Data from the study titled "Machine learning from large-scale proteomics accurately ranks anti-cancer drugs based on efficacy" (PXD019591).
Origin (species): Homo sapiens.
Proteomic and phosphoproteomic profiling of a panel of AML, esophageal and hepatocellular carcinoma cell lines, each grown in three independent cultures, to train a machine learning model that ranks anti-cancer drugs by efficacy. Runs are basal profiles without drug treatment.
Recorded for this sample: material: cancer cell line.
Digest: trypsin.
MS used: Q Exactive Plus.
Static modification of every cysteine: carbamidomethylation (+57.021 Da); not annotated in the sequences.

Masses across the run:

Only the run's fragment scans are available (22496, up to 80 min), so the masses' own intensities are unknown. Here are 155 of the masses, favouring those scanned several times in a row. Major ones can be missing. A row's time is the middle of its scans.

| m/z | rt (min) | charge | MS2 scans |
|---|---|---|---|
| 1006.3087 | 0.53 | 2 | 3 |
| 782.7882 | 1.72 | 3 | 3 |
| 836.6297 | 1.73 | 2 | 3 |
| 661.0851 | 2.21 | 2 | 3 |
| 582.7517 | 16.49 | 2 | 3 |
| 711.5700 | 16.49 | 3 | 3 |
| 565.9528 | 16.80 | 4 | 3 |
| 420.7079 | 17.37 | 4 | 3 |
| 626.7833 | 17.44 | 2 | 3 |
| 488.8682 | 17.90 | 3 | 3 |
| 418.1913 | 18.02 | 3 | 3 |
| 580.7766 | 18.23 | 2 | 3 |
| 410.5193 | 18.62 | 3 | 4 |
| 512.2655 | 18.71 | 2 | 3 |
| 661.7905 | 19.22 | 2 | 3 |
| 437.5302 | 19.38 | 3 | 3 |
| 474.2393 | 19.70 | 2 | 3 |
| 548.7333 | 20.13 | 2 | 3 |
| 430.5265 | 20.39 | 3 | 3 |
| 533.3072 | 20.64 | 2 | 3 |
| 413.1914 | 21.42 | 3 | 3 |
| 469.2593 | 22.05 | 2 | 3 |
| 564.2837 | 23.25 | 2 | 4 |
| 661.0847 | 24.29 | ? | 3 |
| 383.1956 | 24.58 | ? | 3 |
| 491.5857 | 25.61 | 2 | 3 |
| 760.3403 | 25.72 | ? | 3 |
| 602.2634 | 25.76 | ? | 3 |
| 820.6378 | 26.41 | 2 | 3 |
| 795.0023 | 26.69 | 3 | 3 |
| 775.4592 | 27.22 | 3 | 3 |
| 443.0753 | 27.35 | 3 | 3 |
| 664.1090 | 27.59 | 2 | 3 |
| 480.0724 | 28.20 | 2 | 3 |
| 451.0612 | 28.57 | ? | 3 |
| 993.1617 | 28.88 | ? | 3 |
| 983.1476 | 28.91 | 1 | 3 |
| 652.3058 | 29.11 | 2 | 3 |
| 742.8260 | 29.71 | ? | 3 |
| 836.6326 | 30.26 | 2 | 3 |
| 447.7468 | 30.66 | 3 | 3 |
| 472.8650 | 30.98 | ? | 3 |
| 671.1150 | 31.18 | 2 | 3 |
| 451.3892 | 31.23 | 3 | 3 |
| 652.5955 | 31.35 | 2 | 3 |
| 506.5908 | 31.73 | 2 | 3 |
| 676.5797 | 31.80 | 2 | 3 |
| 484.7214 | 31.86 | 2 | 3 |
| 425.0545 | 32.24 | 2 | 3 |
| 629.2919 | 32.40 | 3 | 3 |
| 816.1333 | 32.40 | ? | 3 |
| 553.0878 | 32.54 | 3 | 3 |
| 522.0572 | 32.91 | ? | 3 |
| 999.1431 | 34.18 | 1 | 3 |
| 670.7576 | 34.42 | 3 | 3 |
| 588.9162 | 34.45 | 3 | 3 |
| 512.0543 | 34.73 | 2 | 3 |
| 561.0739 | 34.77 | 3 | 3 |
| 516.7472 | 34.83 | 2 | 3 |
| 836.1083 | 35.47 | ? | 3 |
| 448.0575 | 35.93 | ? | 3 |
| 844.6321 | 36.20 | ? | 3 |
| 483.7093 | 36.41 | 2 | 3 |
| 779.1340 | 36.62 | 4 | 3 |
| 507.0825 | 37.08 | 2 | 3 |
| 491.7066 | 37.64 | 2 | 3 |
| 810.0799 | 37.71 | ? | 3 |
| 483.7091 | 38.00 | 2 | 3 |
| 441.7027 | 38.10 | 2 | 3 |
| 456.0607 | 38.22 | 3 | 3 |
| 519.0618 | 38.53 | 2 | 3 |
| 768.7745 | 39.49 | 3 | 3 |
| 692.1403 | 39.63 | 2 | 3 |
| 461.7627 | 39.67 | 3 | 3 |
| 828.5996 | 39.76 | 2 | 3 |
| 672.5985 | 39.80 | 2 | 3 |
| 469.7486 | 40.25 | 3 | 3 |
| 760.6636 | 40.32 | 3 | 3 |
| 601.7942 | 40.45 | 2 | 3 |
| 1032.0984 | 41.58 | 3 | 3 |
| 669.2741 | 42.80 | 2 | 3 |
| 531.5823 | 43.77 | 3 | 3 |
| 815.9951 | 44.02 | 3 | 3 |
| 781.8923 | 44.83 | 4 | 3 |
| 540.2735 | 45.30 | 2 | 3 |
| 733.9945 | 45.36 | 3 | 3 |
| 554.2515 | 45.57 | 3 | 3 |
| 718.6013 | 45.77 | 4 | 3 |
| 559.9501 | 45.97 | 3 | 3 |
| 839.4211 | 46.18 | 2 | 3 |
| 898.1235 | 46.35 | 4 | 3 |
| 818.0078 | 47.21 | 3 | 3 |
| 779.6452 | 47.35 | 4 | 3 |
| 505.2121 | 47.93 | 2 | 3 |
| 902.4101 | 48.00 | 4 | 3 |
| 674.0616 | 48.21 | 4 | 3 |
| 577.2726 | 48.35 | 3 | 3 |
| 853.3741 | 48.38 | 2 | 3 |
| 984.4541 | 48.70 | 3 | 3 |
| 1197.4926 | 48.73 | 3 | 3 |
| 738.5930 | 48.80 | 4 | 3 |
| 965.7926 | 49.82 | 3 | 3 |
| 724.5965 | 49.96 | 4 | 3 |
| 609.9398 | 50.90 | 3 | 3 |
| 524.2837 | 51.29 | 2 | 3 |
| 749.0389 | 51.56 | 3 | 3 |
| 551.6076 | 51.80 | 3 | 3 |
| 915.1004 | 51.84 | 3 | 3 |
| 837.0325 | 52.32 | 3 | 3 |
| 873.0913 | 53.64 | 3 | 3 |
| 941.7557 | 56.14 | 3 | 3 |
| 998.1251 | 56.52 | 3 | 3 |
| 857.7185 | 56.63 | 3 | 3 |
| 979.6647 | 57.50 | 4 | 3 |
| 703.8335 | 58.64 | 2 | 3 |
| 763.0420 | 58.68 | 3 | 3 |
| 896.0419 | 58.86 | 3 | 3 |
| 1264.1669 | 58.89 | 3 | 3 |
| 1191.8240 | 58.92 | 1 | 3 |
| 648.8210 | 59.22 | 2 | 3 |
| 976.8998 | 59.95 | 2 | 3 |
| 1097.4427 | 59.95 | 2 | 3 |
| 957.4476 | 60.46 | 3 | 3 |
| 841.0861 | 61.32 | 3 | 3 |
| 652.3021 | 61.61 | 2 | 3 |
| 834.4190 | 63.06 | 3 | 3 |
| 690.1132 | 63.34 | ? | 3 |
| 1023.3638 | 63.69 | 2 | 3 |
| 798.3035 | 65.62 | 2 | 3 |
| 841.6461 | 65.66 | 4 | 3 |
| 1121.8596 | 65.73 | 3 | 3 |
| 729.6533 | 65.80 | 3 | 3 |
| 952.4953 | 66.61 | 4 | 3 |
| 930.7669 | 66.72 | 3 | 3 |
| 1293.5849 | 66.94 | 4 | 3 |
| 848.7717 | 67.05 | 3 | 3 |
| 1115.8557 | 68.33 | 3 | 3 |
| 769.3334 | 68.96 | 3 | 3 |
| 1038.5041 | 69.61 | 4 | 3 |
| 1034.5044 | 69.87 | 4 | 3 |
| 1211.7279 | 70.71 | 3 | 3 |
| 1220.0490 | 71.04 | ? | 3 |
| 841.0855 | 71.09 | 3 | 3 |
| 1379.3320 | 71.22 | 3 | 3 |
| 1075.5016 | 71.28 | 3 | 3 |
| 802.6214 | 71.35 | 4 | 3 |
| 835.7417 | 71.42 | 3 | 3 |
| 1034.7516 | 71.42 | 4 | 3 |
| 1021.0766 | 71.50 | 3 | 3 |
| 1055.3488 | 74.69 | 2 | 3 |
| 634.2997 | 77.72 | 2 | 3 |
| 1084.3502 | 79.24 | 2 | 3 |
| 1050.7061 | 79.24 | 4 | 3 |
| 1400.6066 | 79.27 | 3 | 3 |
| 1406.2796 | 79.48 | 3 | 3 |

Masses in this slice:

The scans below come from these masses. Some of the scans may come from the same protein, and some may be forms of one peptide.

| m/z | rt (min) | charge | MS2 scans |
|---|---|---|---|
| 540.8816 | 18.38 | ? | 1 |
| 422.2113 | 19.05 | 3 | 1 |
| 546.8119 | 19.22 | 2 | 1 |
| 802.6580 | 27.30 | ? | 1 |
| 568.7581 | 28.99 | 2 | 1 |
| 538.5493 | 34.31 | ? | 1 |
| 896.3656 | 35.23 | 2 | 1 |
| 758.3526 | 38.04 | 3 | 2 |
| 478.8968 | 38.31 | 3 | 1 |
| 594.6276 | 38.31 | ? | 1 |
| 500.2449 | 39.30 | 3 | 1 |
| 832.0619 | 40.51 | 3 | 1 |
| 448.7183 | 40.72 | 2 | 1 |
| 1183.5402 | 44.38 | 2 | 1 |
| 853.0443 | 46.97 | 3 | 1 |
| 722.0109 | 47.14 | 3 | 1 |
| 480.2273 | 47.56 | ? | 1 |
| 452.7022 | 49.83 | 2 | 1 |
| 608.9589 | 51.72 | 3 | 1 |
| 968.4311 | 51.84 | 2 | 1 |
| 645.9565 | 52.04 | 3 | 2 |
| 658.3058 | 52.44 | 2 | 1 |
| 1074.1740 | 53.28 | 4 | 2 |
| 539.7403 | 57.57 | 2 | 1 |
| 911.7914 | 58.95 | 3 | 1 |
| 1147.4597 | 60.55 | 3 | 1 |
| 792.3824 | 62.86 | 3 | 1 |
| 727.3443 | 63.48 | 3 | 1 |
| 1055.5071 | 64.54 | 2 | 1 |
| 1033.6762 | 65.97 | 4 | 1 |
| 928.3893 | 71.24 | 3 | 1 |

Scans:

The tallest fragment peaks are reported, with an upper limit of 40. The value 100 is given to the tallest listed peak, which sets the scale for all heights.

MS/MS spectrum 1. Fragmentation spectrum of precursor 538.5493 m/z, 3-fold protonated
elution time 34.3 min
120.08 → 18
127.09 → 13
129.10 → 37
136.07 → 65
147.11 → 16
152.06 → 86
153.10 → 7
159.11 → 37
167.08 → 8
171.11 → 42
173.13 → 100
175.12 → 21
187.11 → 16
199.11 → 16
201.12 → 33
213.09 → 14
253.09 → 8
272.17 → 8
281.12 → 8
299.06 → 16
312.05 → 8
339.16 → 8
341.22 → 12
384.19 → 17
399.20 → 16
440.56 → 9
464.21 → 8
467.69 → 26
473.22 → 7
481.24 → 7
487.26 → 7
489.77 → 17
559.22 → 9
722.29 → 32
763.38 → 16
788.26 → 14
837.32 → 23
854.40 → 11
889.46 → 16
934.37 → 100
Annotated peaks: y1 +K (147.11); y3 +HD (399.20); y4 +C (559.22); y5 +Y (722.29); y6 +D (837.32); y7 +P (934.37); y7^2+ (467.69); b2 +SL (201.12); y1-H2O (129.10); b4-H3PO4 (384.19); b5-H3PO4 (481.24); a2 (173.13); internal PT-CO (171.11); internal PT (199.11); internal PD (213.09); internal HD (253.09); internal PDYCHD (788.26)
Putative IDs:
1. SLS(ph)NPTPDYCHDK (confidence 90%)
2. S(ph)LSNPTPDYCHDK (confidence 5%)
Protein: Outer kinetochore KNL1 complex subunit KNL1 (KNL1, Q8NG31)

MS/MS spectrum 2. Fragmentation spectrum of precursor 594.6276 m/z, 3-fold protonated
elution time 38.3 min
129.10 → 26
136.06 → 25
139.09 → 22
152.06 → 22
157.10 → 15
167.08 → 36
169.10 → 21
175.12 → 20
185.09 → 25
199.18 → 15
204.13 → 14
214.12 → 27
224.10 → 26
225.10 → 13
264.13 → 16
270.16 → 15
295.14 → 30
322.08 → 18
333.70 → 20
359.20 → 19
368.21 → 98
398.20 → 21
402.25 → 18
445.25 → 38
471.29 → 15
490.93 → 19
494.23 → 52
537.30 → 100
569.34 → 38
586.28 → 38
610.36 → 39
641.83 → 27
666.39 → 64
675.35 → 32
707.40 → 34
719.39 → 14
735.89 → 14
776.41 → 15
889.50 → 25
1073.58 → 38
Annotated peaks: y1 +R (175.12); y4 +GVA (402.25); y5^2+ +H (270.16); y7 +PA (707.40); y9^2+ +IS(ph) (494.23); y11^2+ +PS (586.28); b2 +VN (214.12); b4 +PS (398.20); y8-H3PO4 (776.41); y9-H3PO4 (889.50); y9-H3PO4^2+ (445.25); y11-H3PO4 (1073.58); y11-H3PO4^2+ (537.30); y15-H3PO4^2+ (735.89); b13-H3PO4^2+ (641.83); internal GV-CO (129.10); internal GV (157.10); internal PS-H2O (167.08); internal PA (169.10); internal PS (185.09)
Putative IDs:
1. VNPSVNPSIS(ph)PAHGVAR (confidence 99%)
Protein: Nuclear receptor coactivator 1 (NCOA1, Q15788)

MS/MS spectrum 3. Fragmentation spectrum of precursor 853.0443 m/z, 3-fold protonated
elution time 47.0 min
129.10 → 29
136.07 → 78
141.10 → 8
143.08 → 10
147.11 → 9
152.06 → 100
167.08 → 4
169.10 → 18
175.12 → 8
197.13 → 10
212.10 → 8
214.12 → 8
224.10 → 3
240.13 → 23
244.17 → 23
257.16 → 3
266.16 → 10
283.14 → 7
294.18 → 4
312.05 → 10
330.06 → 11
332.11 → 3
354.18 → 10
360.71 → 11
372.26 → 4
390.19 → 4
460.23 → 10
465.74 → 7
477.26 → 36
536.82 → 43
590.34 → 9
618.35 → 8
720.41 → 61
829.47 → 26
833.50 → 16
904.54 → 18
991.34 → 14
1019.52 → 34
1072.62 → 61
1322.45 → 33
Annotated peaks: y1 +K (147.11); y2 +P (244.17); y3 +K (372.26); y6 +PNH (720.41); y6^2+ (360.71); y7 +L (833.50); y8 +A (904.54); y10 +PA (1072.62); y10^2+ (536.82); y11^2+ +Y (618.35); b2 +VP (197.13); b8 (991.34); b11 +SED (1322.45); y1-H2O (129.10); internal PAA (240.13); internal DSE (332.11); internal PNHK (477.26)
Putative IDs:
1. VPSY(ph)DSFDSEDYPAALPNHKPK (confidence 40%)
2. VPS(ph)YDSFDSEDYPAALPNHKPK (confidence 25%)
3. VPSYDS(ph)FDSEDYPAALPNHKPK (confidence 15%)
4. VPSYDSFDS(ph)EDYPAALPNHKPK (confidence 5%)
Protein: Protein C-ets-1 (ETS1, P14921)

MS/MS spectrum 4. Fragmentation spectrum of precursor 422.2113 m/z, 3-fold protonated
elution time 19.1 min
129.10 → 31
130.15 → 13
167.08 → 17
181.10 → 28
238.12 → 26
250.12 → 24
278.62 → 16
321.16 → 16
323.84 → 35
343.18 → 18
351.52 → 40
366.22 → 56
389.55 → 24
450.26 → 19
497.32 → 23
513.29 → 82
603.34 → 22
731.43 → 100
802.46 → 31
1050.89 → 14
Annotated peaks: y4 (497.32); y6 +PH (731.43); y6^2+ (366.22); y7 +A (802.46); y8^2+ +P (450.26); y1-H2O (129.10); b2-H3PO4 (181.10); parent-H3PO4^3+ (389.55)
Putative IDs:
1. PT(ph)SPAPHRPPK (confidence 50%)
2. PTS(ph)PAPHRPPK (confidence 50%)
Protein: NAD-dependent protein deacylase sirtuin-6 (SIRT6, Q8N6T7)

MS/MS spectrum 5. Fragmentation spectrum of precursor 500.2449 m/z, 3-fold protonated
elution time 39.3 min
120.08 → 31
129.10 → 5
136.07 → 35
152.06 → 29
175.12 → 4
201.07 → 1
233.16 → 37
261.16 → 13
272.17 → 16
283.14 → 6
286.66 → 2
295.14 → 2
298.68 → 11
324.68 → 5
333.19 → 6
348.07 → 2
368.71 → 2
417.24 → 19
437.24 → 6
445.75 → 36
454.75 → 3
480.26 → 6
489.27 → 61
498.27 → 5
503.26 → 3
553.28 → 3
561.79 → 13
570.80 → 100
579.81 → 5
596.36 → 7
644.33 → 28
Annotated peaks: y1 +R (175.12); y2 +P (272.17); y5 +PAR (596.36); y5^2+ (298.68); b2 +IF (261.16); y6-H3PO4^2+ (333.19); y7-H3PO4^2+ (368.71); y8-H3PO4^2+ (417.24); y9-H3PO4^2+ (445.75); y10-H3PO4^2+ (489.27); y11-H3PO4^2+ (570.80); y12-H3PO4^2+ (644.33); a2 (233.16); imm F (120.08)
Putative IDs:
1. IFYSGPAS(ph)PARPR (confidence 99%)
Protein: ATPase family AAA domain-containing protein 2 (ATAD2, Q6PL18)

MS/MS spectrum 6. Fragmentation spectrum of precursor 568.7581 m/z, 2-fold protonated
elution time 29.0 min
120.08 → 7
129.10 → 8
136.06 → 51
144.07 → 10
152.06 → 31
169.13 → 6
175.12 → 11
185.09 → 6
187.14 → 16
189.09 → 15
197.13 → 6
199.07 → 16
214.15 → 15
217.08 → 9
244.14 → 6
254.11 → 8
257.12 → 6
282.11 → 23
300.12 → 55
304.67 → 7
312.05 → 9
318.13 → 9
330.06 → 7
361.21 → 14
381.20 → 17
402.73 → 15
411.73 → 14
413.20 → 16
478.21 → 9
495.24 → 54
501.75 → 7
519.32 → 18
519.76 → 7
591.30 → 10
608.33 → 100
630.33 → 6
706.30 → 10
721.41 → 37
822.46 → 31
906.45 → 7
Annotated peaks: y1 +R (175.12); y5 (706.30); b2 +DT (217.08); b3 +T (318.13); y2-H3PO4 (244.14); y3-H3PO4 (381.20); y4-H3PO4 (495.24); y5-H3PO4 (608.33); y5-H3PO4^2+ (304.67); y6-H3PO4 (721.41); y6-H3PO4^2+ (361.21); y7-H3PO4 (822.46); y7-H3PO4^2+ (411.73); b2-H2O (199.07); b3-H2O (300.12); b4-H2O (413.20); a2 (189.09); parent-H3PO4^2+ (519.76)
Putative IDs:
1. DTTIINHS(ph)R (confidence 99%)
Protein: Angiomotin-like protein 1 (AMOTL1, Q8IY63)

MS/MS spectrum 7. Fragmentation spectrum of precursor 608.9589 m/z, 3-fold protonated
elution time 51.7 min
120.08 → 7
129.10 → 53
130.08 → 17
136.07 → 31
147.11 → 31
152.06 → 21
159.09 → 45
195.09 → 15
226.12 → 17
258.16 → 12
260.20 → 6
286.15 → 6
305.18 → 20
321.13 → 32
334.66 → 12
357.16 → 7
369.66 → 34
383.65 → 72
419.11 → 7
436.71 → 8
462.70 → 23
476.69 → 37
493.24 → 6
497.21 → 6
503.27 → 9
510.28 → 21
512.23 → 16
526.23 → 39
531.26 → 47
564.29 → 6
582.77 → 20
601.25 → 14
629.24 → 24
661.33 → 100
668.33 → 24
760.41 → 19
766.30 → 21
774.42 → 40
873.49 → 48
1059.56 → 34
Annotated peaks: y1 +K (147.11); y3 +SA (305.18); y5 +GM (493.24); y7 +PA (661.33); y8 +L (774.42); y9 +V (873.49); y10 +W (1059.56); b2 +HG (195.09); b4 +GS(ph) (419.11); b6 +PI (629.24); b7 +H (766.30); b7^2+ (383.65); b8^2+ +W (476.69); b9^2+ +V (526.23); b10^2+ +L (582.77); y1-H2O (129.10); b4-H3PO4 (321.13); b6-H3PO4 (531.26); b7-H3PO4 (668.33); b7-H3PO4^2+ (334.66); a6 (601.25); internal PAG (226.12); internal WV-CO (258.16); internal WV (286.15); internal PAGM (357.16); imm W (159.09)
Putative IDs:
1. HGGS(ph)PIHWVLPAGMSAK (confidence 99%)
Protein: YTH domain-containing protein 1 (YTHDC1, Q96MU7)

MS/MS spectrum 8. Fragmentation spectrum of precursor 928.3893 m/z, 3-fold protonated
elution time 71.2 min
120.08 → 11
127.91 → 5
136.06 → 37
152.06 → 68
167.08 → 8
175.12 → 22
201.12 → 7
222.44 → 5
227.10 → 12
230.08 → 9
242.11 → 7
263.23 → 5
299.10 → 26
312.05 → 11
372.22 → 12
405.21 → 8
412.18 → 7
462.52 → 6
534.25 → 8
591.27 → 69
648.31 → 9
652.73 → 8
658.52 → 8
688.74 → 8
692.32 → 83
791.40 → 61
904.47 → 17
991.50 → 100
Annotated peaks: y1 +R (175.12); y3 +TE (405.21); y4 +E (534.25); y5 +G (591.27); y6 +T (692.32); y7 +V (791.40); y8 +L (904.47); y9 +S (991.50); b2 +DN (230.08); b3-H3PO4 (299.10); b4-H3PO4 (412.18); internal IS (201.12); internal PE (227.10)
Putative IDs:
1. DNS(ph)IS(ph)PESDVDTASTISLVTGETER (confidence 55%)
2. DNSISPES(ph)DVDTAS(ph)TISLVTGETER (confidence 10%)
3. DNSISPESDVDTAS(ph)T(ph)ISLVTGETER (confidence 5%)
4. DNSISPESDVDT(ph)AS(ph)TISLVTGETER (confidence 5%)
Protein: Centrosomal protein of 170 kDa (CEP170, Q5SW79), if the peptide is right

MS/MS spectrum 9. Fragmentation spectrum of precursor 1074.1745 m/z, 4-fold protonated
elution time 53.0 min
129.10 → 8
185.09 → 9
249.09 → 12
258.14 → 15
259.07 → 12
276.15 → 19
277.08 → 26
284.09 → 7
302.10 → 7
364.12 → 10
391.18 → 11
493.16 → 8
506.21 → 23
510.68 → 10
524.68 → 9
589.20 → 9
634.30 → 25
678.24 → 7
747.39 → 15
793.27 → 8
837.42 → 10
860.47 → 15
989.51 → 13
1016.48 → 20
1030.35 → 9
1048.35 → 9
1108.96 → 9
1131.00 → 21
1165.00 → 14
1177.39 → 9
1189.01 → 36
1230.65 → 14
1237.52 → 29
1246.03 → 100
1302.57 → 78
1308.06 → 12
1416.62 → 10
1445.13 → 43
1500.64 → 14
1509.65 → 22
Annotated peaks: y2 +EK (276.15); y3 +D (391.18); y4 +D (506.21); y5 +K (634.30); y6 +I (747.39); y7 +L (860.47); y8 +E (989.51); y10 +QL (1230.65); y14^2+ (837.42); y17^2+ +NED (1016.48); y20^2+ +DDD (1189.01); b2 +M(ox)E (277.08); b3 +S (364.12); b4 +E (493.16); b7 +GGA (678.24); b8 +D (793.27); y1-H2O (129.10); y2-H2O (258.14); y21-H2O^2+ (1237.52); b2-H2O (259.07); b11-H3PO4 (1048.35); b12-H3PO4 (1177.39); a2 (249.09); internal ADD (302.10)
Putative IDs:
1. M(ox)ESEGGADDS(ph)AEEGDLLDDDDNEDRGDDQLELIKDDEK (confidence 90%)
Protein: Heterogeneous nuclear ribonucleoproteins C1/C2 (HNRNPC, P07910)

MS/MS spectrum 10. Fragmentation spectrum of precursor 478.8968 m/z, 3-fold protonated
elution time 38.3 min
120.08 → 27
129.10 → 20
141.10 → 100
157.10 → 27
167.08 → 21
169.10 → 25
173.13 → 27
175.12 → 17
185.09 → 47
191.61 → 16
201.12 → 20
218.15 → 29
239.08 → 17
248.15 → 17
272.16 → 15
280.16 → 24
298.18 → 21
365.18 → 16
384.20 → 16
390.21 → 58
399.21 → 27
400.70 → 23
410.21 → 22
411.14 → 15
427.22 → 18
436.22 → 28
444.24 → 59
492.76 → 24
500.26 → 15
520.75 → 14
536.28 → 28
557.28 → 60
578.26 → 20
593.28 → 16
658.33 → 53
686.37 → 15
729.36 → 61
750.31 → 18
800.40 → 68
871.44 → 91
Annotated peaks: y1 +R (175.12); y3 +HS (399.21); y4 +T (500.26); y5 +G (557.28); y6 +T (658.33); y7 +A (729.36); y7^2+ (365.18); y8 +A (800.40); y8^2+ (400.70); y9 +A (871.44); y9^2+ (436.22); y10^2+ +I (492.76); y11^2+ +S (536.28); y12^3+ +P (390.21); y9-H2O^2+ (427.22); b2-H3PO4 (169.10); b12-H2O^2+ (578.26); a2 (239.08); internal PS-CO (157.10); internal PS-H2O (167.08); internal SI-CO (173.13); internal PS (185.09); internal SI (201.12); internal SIA (272.16); internal PSI-H2O (280.16); internal PSI (298.18)
Putative IDs:
1. S(ph)VPSIAAATGTHSR (confidence 98%)
Protein: Angiomotin-like protein 1 (AMOTL1, Q8IY63)

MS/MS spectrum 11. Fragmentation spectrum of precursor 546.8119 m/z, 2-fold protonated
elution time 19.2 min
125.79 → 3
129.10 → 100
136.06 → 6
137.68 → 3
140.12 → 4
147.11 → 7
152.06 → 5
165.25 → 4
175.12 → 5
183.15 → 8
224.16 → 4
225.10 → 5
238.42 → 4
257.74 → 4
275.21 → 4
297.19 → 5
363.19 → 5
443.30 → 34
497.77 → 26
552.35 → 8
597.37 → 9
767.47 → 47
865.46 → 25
Annotated peaks: y1 +K (147.11); y2 +K (275.21); y4 +PA (443.30); y8 (865.46); y1-H2O (129.10); y6-H3PO4 (597.37); y8-H3PO4 (767.47); b6-H3PO4 (552.35); internal PAK (297.19)
Putative IDs:
1. KVAVAT(ph)PAKK (confidence 99%)
Protein: Nucleolin (NCL, P19338)

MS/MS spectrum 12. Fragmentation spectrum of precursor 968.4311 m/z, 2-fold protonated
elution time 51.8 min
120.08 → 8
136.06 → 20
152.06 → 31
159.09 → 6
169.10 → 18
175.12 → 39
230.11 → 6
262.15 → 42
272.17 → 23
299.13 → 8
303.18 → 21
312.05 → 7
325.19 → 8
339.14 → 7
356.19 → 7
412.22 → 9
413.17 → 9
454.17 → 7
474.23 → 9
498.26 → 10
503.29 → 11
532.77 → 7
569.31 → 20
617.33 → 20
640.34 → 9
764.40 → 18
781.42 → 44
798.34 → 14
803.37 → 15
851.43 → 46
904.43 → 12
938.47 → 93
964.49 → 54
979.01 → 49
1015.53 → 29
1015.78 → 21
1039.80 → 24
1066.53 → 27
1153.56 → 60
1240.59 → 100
Annotated peaks: y1 +R (175.12); y2 +Q (303.18); y4 +SL (503.29); y5 +N (617.33); y6 +F (764.40); y7 +S (851.43); y8 +S (938.47); y9 +Q (1066.53); y10 +S (1153.56); y11 +S (1240.59); b3-H2O (325.19); b4-H3PO4 (412.22); internal TQ (230.11); imm F (120.08); imm W (159.09)
Putative IDs:
1. LTQS(ph)WSSQSSFNSLQR (confidence 80%)
2. LT(ph)QSWSSQSSFNSLQR (confidence 20%)
Protein: Protein C-ets-1 (ETS1, P14921)

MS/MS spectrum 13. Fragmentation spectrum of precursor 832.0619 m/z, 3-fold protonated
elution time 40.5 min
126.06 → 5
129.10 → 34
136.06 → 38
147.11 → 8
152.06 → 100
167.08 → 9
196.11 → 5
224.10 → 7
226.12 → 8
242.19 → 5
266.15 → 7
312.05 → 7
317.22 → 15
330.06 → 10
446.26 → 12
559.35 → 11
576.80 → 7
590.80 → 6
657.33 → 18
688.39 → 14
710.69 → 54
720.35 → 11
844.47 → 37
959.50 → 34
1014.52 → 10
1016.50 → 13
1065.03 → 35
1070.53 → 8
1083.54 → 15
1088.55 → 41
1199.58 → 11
Annotated peaks: y1 +K (147.11); y3 +GL (317.22); y4 +E (446.26); y5 +L (559.35); y6 +E (688.39); y8 +GV (844.47); y9 +D (959.50); y10 +E (1088.55); y12^2+ +PQ (657.33); b2 +KI (242.19); b9 (1014.52); y1-H2O (129.10); y10-H2O (1070.53); y11-NH3 (1199.58); y14-H3PO4^2+ (720.35); b10-H3PO4 (1083.54); b11-H3PO4^2+ (590.80); internal PQ (226.12)
Putative IDs:
1. KIKNENTEGS(ph)PQEDGVELEGLK (confidence 95%)
Protein: DNA topoisomerase 2-alpha (TOP2A, P11388)

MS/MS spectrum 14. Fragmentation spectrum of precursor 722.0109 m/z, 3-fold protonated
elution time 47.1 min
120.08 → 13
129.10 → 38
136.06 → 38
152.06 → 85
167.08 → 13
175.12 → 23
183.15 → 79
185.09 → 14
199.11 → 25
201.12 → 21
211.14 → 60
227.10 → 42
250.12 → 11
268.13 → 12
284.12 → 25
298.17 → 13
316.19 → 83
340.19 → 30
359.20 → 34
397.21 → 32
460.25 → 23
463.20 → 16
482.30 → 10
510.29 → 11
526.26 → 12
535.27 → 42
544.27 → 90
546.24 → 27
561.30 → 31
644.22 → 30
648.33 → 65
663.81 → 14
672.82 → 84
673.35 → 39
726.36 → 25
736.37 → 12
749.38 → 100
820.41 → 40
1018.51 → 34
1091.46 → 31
Annotated peaks: y1 +R (175.12); y3 +PS (359.20); y4 +T (460.25); y5 +T (561.30); y6 +S (648.33); y7 +T (749.38); y8 +A (820.41); y10 +PT (1018.51); b4 (397.21); b5 +L (510.29); y5-NH3 (544.27); a5 (482.30); internal GPE (284.12); internal LSP (298.17); internal PEL (340.19)
Putative IDs:
1. LGPELSPSPTS(ph)PTATSTTPSR (confidence 75%)
2. LGPELSPS(ph)PTSPTATSTTPSR (confidence 10%)
3. LGPELS(ph)PSPTSPTATSTTPSR (confidence 5%)
Protein: mRNA decay activator protein ZFP36 (ZFP36, P26651)

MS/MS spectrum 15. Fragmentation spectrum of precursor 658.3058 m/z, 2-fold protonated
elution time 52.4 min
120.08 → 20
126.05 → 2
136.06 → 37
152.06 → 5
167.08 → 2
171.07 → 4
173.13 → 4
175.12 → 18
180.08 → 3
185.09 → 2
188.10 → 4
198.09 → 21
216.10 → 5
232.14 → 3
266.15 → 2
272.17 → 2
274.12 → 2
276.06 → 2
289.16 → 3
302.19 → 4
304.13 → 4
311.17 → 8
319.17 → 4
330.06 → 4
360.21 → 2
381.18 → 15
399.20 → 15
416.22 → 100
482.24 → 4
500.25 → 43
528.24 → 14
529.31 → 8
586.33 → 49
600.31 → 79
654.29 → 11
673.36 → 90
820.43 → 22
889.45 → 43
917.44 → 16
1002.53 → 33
Annotated peaks: y1 +R (175.12); y2 +G (232.14); y3 +S (319.17); y4 +P (416.22); y5 +L (529.31); y6 +G (586.33); y7 +S (673.36); y8 +F (820.43); b2 +QS (216.10); y4-NH3 (399.20); y9-H3PO4 (889.45); y10-H3PO4 (1002.53); b2-H2O (198.09); b3-H2O (311.17); a2 (188.10); internal PS-H2O (167.08); internal PS (185.09); imm F (120.08)
Putative IDs:
1. QSIS(ph)FSGLPSGR (confidence 99%)
Protein: mRNA decay activator protein ZFP36 (ZFP36, P26651)

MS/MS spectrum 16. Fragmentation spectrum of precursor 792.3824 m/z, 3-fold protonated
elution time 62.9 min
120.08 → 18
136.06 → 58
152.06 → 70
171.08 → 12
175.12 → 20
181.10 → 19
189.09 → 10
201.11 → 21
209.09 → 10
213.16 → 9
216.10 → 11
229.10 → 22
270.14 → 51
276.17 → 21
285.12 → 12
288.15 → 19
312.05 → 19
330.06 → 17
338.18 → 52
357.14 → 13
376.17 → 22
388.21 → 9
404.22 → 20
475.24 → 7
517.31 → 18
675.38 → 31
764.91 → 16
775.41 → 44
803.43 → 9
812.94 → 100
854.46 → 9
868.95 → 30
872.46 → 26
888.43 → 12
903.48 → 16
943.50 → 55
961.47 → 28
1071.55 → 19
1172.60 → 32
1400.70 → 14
Annotated peaks: y1 +R (175.12); y2 +T (276.17); y3 +Q (404.22); y4 +L (517.31); y6 +GT (675.38); y7 +Q (803.43); b2 +ST (189.09); b3 +V (288.15); y8-H3PO4 (872.46); y9-H3PO4 (943.50); y10-H3PO4 (1071.55); y11-H3PO4 (1172.60); y13-H3PO4 (1400.70); y16-H3PO4^2+ (888.43); b2-H2O (171.08); b3-H2O (270.14); internal PMF (376.17); internal PMFV (475.24); imm F (120.08)
Putative IDs:
1. STVLTPMFVETQAS(ph)QGTLQTR (confidence 99%)
Protein: DNA-dependent protein kinase catalytic subunit (PRKDC, P78527)

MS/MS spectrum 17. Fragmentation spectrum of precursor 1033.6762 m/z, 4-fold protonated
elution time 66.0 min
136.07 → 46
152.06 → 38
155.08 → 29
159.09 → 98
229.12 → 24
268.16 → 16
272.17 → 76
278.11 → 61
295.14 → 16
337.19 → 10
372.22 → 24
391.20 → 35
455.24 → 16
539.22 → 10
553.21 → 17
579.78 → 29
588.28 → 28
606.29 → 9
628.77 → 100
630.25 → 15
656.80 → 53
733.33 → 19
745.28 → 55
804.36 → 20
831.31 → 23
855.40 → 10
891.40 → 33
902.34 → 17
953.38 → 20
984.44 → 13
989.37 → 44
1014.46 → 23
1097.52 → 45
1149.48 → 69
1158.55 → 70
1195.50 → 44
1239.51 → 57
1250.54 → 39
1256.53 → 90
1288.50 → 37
Annotated peaks: y2 +PR (272.17); y4 +NS(ph) (553.21); y6 +YD (831.31); y7 +A (902.34); y8 +S (989.37); y11 +PGL (1256.53); y11^2+ (628.77); b5 (630.25); b6 +D (745.28); y4-H3PO4 (455.24); y6-H3PO4 (733.33); y7-H3PO4 (804.36); y8-H3PO4 (891.40); y11-H3PO4 (1158.55); y11-NH3 (1239.51); y11-H3PO4^2+ (579.78); internal PG (155.08); internal PGL (268.16); imm W (159.09)
Putative IDs:
1. DTFEHDPSES(ph)IDEFNKSSATSGDIWPGLSAYDNS(ph)PR (confidence 25%)
2. DTFEHDPS(ph)ESIDEFNKSSATSGDIWPGLSAYDNS(ph)PR (confidence 20%)
Protein: Bcl-2-associated transcription factor 1 (BCLAF1, Q9NYF8), if the peptide is right

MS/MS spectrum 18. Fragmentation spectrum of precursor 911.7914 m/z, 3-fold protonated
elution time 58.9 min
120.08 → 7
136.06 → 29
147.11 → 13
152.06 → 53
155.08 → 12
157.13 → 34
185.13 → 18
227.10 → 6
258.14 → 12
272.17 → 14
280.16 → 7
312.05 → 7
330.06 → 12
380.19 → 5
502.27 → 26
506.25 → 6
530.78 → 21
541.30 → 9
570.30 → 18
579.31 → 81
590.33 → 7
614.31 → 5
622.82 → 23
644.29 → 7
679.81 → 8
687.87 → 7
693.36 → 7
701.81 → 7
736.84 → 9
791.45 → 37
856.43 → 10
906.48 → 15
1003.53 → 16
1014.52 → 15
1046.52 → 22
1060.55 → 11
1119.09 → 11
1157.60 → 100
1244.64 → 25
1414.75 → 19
Annotated peaks: y1 +K (147.11); y7 (791.45); y8 +N(deam) (906.48); y9 +P (1003.53); y9^2+ (502.27); y10 +G (1060.55); y10^2+ (530.78); y11 +P (1157.60); y11^2+ (579.31); y12 +S (1244.64); y12^2+ (622.82); y14 +GL (1414.75); y21^2+ (1014.52); b2 +AI (185.13); y11-H2O^2+ (570.30); y12-NH3^2+ (614.31); a2 (157.13); internal PG (155.08); internal LGS (258.14)
Putative IDs:
1. AIGS(ph)SPLGSGEGLLGLSPGPN(deam)GHSHLLK (confidence 25%)
Protein: Isoform 2 of Ribonucleoprotein PTB-binding 1 (RAVER1, Q8IY67-2) (or a close relative), if the peptide is right

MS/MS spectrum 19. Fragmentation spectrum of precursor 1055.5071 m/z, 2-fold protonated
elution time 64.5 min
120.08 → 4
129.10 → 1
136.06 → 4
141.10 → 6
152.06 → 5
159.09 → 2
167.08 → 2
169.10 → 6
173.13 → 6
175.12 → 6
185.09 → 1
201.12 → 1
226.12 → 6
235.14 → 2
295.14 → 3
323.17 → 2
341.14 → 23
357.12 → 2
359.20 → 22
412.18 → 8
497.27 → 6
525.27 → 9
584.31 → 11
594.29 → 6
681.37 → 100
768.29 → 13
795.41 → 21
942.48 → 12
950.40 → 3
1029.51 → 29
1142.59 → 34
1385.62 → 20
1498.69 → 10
Annotated peaks: y1 +R (175.12); y3 +PS (359.20); y5 +PQ (584.31); y6 +P (681.37); y7 +N (795.41); y8 +F (942.48); y9 +S (1029.51); y10 +L (1142.59); y11 +Y(ph) (1385.62); y12 +L (1498.69); b2 +SL (201.12); b7-H2O (594.29); b9-H2O (950.40); a2 (173.13); internal PA-CO (141.10); internal PS-H2O (167.08); internal PA (169.10); internal PS (185.09); internal PQ (226.12); internal PPQ (323.17); internal PAGD (341.14); internal LY(ph) (357.12); internal PAGDA (412.18); internal PAGDAL (525.27); imm F (120.08)
Putative IDs:
1. SLPAGDALY(ph)LSFNPPQPSR (confidence 99%)
Protein: Rho guanine nucleotide exchange factor 2 (ARHGEF2, Q92974)

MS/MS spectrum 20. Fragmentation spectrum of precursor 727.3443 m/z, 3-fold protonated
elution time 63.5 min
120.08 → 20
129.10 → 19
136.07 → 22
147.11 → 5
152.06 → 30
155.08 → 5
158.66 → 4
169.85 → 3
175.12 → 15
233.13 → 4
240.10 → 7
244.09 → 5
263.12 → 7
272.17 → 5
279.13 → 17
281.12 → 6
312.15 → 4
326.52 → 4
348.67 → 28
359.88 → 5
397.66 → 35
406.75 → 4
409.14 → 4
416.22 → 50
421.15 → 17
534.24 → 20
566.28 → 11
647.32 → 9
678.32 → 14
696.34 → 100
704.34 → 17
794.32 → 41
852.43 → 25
Annotated peaks: y1 +R (175.12); y4 +PGS (416.22); y8 (794.32); y8^2+ (397.66); b3 +PYC (421.15); b4 +L (534.24); b5 +L (647.32); b6 +G (704.34); y8-H3PO4 (696.34); y8-H3PO4^2+ (348.67); y10-H3PO4 (852.43); a2 (233.13); internal PG (155.08)
Putative IDs:
1. PYCLLGIEQGVGVPGGS(ph)PGSR (confidence 90%)
Protein: Protein unc-13 homolog D (UNC13D, Q70J99)

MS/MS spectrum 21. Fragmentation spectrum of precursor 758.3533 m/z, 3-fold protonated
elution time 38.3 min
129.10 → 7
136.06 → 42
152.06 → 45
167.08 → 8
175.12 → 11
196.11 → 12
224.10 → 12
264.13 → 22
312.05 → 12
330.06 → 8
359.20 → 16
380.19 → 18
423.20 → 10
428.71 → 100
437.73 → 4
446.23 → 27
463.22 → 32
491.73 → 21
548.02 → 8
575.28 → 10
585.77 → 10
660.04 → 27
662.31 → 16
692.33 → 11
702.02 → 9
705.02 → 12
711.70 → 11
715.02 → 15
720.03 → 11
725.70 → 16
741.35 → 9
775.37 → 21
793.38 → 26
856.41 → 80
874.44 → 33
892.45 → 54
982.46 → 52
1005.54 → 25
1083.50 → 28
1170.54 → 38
Annotated peaks: y1 +R (175.12); y3 +PS (359.20); y4 +S (446.23); y5 +E (575.28); y6 +S (662.31); y7^2+ +P (380.19); y8 +P (856.41); y8^2+ (428.71); b4 (423.20); b7 +PTA (692.33); b8 +T (793.38); b9 +V (892.45); b10 +L (1005.54); y7-H2O (741.35); y9-H3PO4^2+ (463.22); y10-H3PO4 (982.46); y10-H3PO4^2+ (491.73); y11-H3PO4 (1083.50); y12-H3PO4 (1170.54); y12-H3PO4^2+ (585.77); b8-H2O (775.37); b9-H2O (874.44); b9-H2O^2+ (437.73)
Putative IDs:
1. TPSHPTATVLSTGS(ph)PPSESPSR (confidence 99%)
Protein: Period circadian protein homolog 3 (PER3, P56645)

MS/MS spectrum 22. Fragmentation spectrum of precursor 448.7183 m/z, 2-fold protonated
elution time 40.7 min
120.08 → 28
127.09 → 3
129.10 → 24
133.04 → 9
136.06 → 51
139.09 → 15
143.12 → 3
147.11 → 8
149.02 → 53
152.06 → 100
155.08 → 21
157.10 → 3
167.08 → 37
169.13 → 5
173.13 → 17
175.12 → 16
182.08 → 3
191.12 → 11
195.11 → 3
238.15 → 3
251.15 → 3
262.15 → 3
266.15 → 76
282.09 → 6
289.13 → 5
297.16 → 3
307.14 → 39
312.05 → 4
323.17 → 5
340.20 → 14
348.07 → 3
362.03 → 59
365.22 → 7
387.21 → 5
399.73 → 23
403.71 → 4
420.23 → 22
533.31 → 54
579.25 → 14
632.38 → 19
Annotated peaks: y1 +K (147.11); y2 +C (307.14); y3 +L (420.23); y4 +L (533.31); y5 +V (632.38); y6^2+ +P (365.22); y1-H2O (129.10); y2-H2O (289.13); b2-H3PO4 (167.08); b3-H3PO4 (266.15); parent-H3PO4^2+ (399.73); internal LLC (387.21); imm C(cam) (133.04)
Putative IDs:
1. S(ph)PVLLCK (confidence 98%)
Protein: Actin filament-associated protein 1-like 1 (AFAP1L1, Q8TED9)

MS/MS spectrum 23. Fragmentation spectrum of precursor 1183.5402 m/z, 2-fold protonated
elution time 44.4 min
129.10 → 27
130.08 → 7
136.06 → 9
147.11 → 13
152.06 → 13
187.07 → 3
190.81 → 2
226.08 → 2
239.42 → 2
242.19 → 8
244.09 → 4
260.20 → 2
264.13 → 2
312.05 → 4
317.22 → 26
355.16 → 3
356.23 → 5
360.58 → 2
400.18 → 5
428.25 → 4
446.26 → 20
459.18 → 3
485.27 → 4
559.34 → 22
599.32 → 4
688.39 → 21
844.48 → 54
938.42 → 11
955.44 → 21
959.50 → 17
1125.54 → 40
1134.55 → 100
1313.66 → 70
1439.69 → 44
Against scan 13, the neutral mass is about 128.10 Da lighter. Recurring here: scan 13's y1, y3, y4, y5, y6, y8 and y9.
Annotated peaks: y1 +K (147.11); y2 +L (260.20); y3 +G (317.22); y4 +E (446.26); y5 +L (559.34); y6 +E (688.39); y8 +GV (844.48); y9 +D (959.50); y12 +PQE (1313.66); b2 +IK (242.19); b3 +N (356.23); b4 +E (485.27); b5 +N (599.32); y1-H2O (129.10); y1-NH3 (130.08); y4-H2O (428.25); y14-H3PO4 (1439.69); b9-H3PO4 (955.44); parent-H3PO4^2+ (1134.55); internal EG (187.07); internal NE-H2O (226.08); internal NE (244.09); internal PQE (355.16); internal NENT (459.18)
Putative IDs:
1. IKNENTEGS(ph)PQEDGVELEGLK (confidence 95%)
Protein: DNA topoisomerase 2-alpha (TOP2A, P11388)

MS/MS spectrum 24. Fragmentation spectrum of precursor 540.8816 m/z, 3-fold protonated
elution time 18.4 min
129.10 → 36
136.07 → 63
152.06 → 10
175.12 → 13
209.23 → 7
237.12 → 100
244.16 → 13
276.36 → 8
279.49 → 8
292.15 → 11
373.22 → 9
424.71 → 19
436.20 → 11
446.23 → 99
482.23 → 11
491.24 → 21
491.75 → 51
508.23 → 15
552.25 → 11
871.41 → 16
Annotated peaks: y1 +R (175.12); y4 +PSS (446.23); y5^2+ +H (292.15); y9 (871.41); y9^2+ (436.20); y11^2+ +GS (508.23); a2 (237.12); imm Y (136.07)
Putative IDs:
1. TYS(ph)SSGSSGGSHPSSR (confidence 30%)
2. T(ph)YSSSGSSGGSHPSSR (confidence 25%)
3. TYSS(ph)SGSSGGSHPSSR (confidence 20%)
4. TY(ph)SSSGSSGGSHPSSR (confidence 10%)
Protein: Abl interactor 2 (ABI2, Q9NYB9)

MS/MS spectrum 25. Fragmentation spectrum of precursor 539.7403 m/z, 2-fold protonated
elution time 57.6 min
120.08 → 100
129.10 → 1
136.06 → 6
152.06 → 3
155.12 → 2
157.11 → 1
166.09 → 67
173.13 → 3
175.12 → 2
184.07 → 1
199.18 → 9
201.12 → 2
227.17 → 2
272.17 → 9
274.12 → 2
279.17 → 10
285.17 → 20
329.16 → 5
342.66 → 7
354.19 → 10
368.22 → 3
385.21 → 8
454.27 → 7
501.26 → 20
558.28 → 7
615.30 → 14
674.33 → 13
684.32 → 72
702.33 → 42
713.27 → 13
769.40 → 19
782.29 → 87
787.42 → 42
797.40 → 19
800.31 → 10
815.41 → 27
Annotated peaks: y1 +F (166.09); y2 +L (279.17); b2 +RQ (285.17); b6 (713.27); b7 +S (800.31); b3-H3PO4 (354.19); b4-H3PO4 (501.26); b5-H3PO4 (558.28); b6-H3PO4 (615.30); b7-H3PO4 (702.33); b7-H2O (782.29); b8-H3PO4 (815.41); internal SL-CO (173.13); internal SL (201.12); imm F (120.08)
Putative IDs:
1. RQS(ph)FGGSLF (confidence 99%)
Protein: AT-rich interactive domain-containing protein 3A (ARID3A, Q99856)

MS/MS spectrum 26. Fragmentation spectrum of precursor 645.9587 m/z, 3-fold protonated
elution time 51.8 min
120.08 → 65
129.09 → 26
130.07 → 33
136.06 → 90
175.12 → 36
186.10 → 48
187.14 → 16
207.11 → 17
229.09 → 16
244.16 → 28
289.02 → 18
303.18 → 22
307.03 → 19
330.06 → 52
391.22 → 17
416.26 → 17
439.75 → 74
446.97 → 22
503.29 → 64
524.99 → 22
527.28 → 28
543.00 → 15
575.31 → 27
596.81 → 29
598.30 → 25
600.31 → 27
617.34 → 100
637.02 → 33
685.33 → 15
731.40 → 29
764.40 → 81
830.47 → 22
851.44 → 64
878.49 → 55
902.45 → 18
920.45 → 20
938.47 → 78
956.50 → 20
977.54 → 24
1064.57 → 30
Annotated peaks: y1 +R (175.12); y2 +Q (303.18); y3 +L (416.26); y4 +S (503.29); y5 +N (617.34); y6 +F (764.40); y7 +S (851.44); y8 +S (938.47); y5-NH3 (600.31); y8-H2O (920.45); b5-H3PO4 (598.30); b6-H3PO4 (685.33); a2 (187.14); imm F (120.08)
Putative IDs:
1. LTQS(ph)WSSQSSFNSLQR (confidence 45%)
2. LT(ph)QSWSSQSSFNSLQR (confidence 30%)
3. LTQSWS(ph)SQSSFNSLQR (confidence 15%)
4. LTQSWSS(ph)QSSFNSLQR (confidence 5%)
Protein: Protein C-ets-1 (ETS1, P14921)
Likely also present: NNSFVNEIISR/2 at m/z 646.83, with b2 (229.09); y6 (731.40); y7 (830.47); y8 (977.54); y9 (1064.57)

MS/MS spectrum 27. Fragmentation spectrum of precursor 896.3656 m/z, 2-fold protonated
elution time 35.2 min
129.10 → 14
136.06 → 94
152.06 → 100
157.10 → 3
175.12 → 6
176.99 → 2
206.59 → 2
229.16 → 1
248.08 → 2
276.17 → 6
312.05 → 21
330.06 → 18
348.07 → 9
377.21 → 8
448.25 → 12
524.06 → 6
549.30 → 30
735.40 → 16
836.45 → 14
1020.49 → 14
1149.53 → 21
Annotated peaks: y1 +R (175.12); y2 +T (276.17); y3 +T (377.21); y4 +A (448.25); y5 +T (549.30); y7 +SV (735.40); y8 +T (836.45); b2 +GV (157.10); y10-H3PO4 (1020.49); y11-H3PO4 (1149.53); a2 (129.10)
Putative IDs:
1. GVDDGTES(ph)DTSVTATTR (confidence 98%)
Protein: Histone-lysine N-methyltransferase 2A (KMT2A, Q03164)

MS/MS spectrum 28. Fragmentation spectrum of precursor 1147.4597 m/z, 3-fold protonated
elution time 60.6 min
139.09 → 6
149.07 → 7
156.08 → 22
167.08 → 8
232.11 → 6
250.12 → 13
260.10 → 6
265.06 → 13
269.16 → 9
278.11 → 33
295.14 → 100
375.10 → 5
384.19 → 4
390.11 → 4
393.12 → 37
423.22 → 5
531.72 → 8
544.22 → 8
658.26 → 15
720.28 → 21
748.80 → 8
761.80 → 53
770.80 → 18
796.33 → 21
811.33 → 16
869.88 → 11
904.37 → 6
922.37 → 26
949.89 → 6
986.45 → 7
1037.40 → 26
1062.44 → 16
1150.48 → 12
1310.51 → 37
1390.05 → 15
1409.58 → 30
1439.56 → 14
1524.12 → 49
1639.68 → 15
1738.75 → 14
Annotated peaks: y1 +H (156.08); y2 +L (269.16); y3 +D (384.19); y4 +C (544.22); y5 +N (658.26); y7 +TY (922.37); y8 +D (1037.40); y9 +L (1150.48); y10 +C (1310.51); y11 +V (1409.58); y17^2+ (1062.44); b2 +S(ph)P (265.06); b3 +Q (393.12); b2-H3PO4 (167.08); b3-H3PO4 (295.14); b3-H2O (375.10); internal YN-CO (250.12); internal YN (278.11); internal NCD (390.11); internal PPVE (423.22)
Putative IDs:
1. S(ph)PQPPVEEEDEHFDDTVVCLDTYNCDLH (confidence 90%)
Protein: Heterogeneous nuclear ribonucleoprotein U (HNRNPU, Q00839)

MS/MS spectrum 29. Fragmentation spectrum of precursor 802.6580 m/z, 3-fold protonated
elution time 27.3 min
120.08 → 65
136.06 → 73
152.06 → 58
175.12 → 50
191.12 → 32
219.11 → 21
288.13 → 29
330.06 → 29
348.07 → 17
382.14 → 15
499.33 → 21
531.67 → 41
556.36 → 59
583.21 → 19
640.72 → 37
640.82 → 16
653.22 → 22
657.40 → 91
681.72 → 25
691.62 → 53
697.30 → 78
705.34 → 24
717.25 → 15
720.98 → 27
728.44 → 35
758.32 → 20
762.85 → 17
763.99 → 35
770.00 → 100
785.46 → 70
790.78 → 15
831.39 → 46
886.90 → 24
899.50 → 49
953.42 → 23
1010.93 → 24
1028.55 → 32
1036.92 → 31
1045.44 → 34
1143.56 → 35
Annotated peaks: y1 +R (175.12); y4 +PVK (499.33); y5 +G (556.36); y6 +T (657.40); y7 +A (728.44); y8 +G (785.46); y9 +N (899.50); y10 +E (1028.55); y11 +D (1143.56); y12^2+ +H (640.82); y13^2+ +E (705.34); y14^2+ +D (762.85); y15^2+ +H (831.39); y17^2+ +DE (953.42); y18^2+ +D (1010.93); b2 +FA (219.11); y16-H2O^2+ (886.90); y19-H3PO4^2+ (1045.44); b3-H3PO4 (288.13); b10-H3PO4^2+ (583.21); b11-H3PO4^2+ (640.72); b14-H3PO4^2+ (790.78); a2 (191.12); parent-H3PO4^3+ (770.00); internal DEH (382.14); imm F (120.08)
Putative IDs:
1. FAS(ph)DDEHDEHDENGATGPVKR (confidence 99%)
Protein: Lupus La protein (SSB, P05455)

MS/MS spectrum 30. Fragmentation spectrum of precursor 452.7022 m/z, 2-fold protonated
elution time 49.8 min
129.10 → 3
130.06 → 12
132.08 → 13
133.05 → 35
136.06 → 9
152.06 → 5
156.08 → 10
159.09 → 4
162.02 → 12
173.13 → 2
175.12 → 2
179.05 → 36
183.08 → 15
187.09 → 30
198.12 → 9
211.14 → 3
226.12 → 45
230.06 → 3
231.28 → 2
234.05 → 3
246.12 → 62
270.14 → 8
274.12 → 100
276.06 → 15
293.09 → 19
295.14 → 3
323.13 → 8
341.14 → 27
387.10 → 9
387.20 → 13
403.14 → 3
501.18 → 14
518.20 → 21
Annotated peaks: y1 +C (179.05); y2 +N (293.09); y4 +PQ (518.20); b2 +SW (274.12); b3 +L (387.20); y2-NH3 (276.06); y3-H2O (403.14); y4-NH3 (501.18); a2 (246.12); internal PQ-CO (198.12); internal LP (211.14); internal PQ (226.12); imm W (159.09)
Putative IDs:
1. SWLPQNC (confidence 90%)
Protein: Bifunctional phosphoribosylaminoimidazole carboxylase/phosphoribosylaminoimidazole succinocarboxamide synthetase (PAICS, P22234)

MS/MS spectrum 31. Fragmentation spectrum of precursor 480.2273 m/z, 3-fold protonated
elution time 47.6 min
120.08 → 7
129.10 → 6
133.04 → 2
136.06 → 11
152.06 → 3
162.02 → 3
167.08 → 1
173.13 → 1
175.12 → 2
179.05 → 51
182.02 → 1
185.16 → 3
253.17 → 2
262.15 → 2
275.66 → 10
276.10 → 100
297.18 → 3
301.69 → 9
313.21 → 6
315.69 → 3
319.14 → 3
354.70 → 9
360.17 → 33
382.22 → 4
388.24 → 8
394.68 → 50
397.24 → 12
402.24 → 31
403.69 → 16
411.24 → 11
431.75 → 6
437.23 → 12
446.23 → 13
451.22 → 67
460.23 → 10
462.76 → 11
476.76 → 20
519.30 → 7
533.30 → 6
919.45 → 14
Annotated peaks: y1 +C (179.05); y2 +P (276.10); b2 +RR (313.21); b6^2+ (360.17); b7^2+ +S (403.69); b8 +L (919.45); b8^2+ (460.23); b5-H3PO4^2+ (275.66); b7-H3PO4^2+ (354.70); b7-H2O^2+ (394.68); b8-H3PO4^2+ (411.24); b8-H2O^2+ (451.22); b9-H3PO4^2+ (476.76); b10-H3PO4^2+ (533.30); imm C(cam) (133.04)
Putative IDs:
1. RRPS(ph)AASLMLPC (confidence 98%)
Protein: Isoform 2 of 6-phosphofructo-2-kinase/fructose-2,6-bisphosphatase 2 (PFKFB2, O60825-2)

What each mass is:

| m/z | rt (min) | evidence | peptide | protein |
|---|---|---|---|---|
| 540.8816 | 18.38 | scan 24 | TYS(ph)SSGSSGGSHPSSR (site uncertain) | ABI2 |
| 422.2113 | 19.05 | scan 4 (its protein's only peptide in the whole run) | PT(ph)SPAPHRPPK (site uncertain) | SIRT6 (rests on one peptide) |
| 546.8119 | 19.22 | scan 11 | KVAVAT(ph)PAKK | NCL |
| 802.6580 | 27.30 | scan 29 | FAS(ph)DDEHDEHDENGATGPVKR | SSB |
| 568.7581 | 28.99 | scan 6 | DTTIINHS(ph)R | AMOTL1 |
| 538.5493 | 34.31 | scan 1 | SLS(ph)NPTPDYCHDK (site uncertain) | KNL1 |
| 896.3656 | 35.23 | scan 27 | GVDDGTES(ph)DTSVTATTR | KMT2A |
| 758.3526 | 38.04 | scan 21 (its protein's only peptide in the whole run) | TPSHPTATVLSTGS(ph)PPSESPSR | PER3 (rests on one peptide) |
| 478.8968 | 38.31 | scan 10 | S(ph)VPSIAAATGTHSR | AMOTL1 |
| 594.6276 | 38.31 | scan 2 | VNPSVNPSIS(ph)PAHGVAR | NCOA1 |
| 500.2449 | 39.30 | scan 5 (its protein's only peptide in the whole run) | IFYSGPAS(ph)PARPR | ATAD2 (rests on one peptide) |
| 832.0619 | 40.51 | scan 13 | KIKNENTEGS(ph)PQEDGVELEGLK | TOP2A |
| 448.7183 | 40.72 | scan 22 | S(ph)PVLLCK | AFAP1L1 |
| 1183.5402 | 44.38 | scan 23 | IKNENTEGS(ph)PQEDGVELEGLK | TOP2A |
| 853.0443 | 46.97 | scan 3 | VPSY(ph)DSFDSEDYPAALPNHKPK (site uncertain) | ETS1 |
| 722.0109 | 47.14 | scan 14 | LGPELSPSPTS(ph)PTATSTTPSR (site uncertain) | ZFP36 |
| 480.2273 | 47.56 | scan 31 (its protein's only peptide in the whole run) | RRPS(ph)AASLMLPC | PFKFB2 (rests on one peptide) |
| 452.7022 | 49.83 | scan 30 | SWLPQNC | PAICS |
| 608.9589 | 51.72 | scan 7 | HGGS(ph)PIHWVLPAGMSAK | YTHDC1 |
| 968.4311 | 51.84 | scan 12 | LTQS(ph)WSSQSSFNSLQR (site uncertain) | ETS1 |
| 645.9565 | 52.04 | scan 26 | LTQS(ph)WSSQSSFNSLQR (site uncertain) | ETS1 |
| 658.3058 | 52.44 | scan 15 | QSIS(ph)FSGLPSGR | ZFP36 |
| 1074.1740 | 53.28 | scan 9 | M(ox)ESEGGADDS(ph)AEEGDLLDDDDNEDRGDDQLELIKDDEK | HNRNPC |
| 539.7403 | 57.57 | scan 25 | RQS(ph)FGGSLF | ARID3A |
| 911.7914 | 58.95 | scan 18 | AIGS(ph)SPLGSGEGLLGLSPGPN(deam)GHSHLLK (only a guess) | RAVER1 (or a close relative), if the peptide is right |
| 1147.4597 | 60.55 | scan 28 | S(ph)PQPPVEEEDEHFDDTVVCLDTYNCDLH | HNRNPU |
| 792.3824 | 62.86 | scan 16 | STVLTPMFVETQAS(ph)QGTLQTR | PRKDC |
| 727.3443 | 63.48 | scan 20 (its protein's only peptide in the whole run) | PYCLLGIEQGVGVPGGS(ph)PGSR | UNC13D (rests on one peptide) |
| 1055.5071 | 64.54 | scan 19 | SLPAGDALY(ph)LSFNPPQPSR | ARHGEF2 |
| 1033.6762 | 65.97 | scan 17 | DTFEHDPSES(ph)IDEFNKSSATSGDIWPGLSAYDNS(ph)PR (only a guess) | BCLAF1, if the peptide is right |
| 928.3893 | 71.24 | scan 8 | DNS(ph)IS(ph)PESDVDTASTISLVTGETER (uncertain) | CEP170, if the peptide is right |

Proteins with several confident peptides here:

- Scans 3, 12 and 26: 2 peptides of Protein C-ets-1 (ETS1, P14921). These scans cover residues 264-301 of its 441 residues.
- Scans 6 and 10: 2 peptides of Angiomotin-like protein 1 (AMOTL1, Q8IY63). These scans cover residues 713-721 and 793-806 of its 956 residues.
- Scans 13 and 23: 2 peptides of DNA topoisomerase 2-alpha (TOP2A, P11388). These scans cover residues 1238-1259 of its 1531 residues.
- Scans 14 and 15: 2 peptides of mRNA decay activator protein ZFP36 (ZFP36, P26651). These scans cover residues 83-103 and 183-194 of its 326 residues.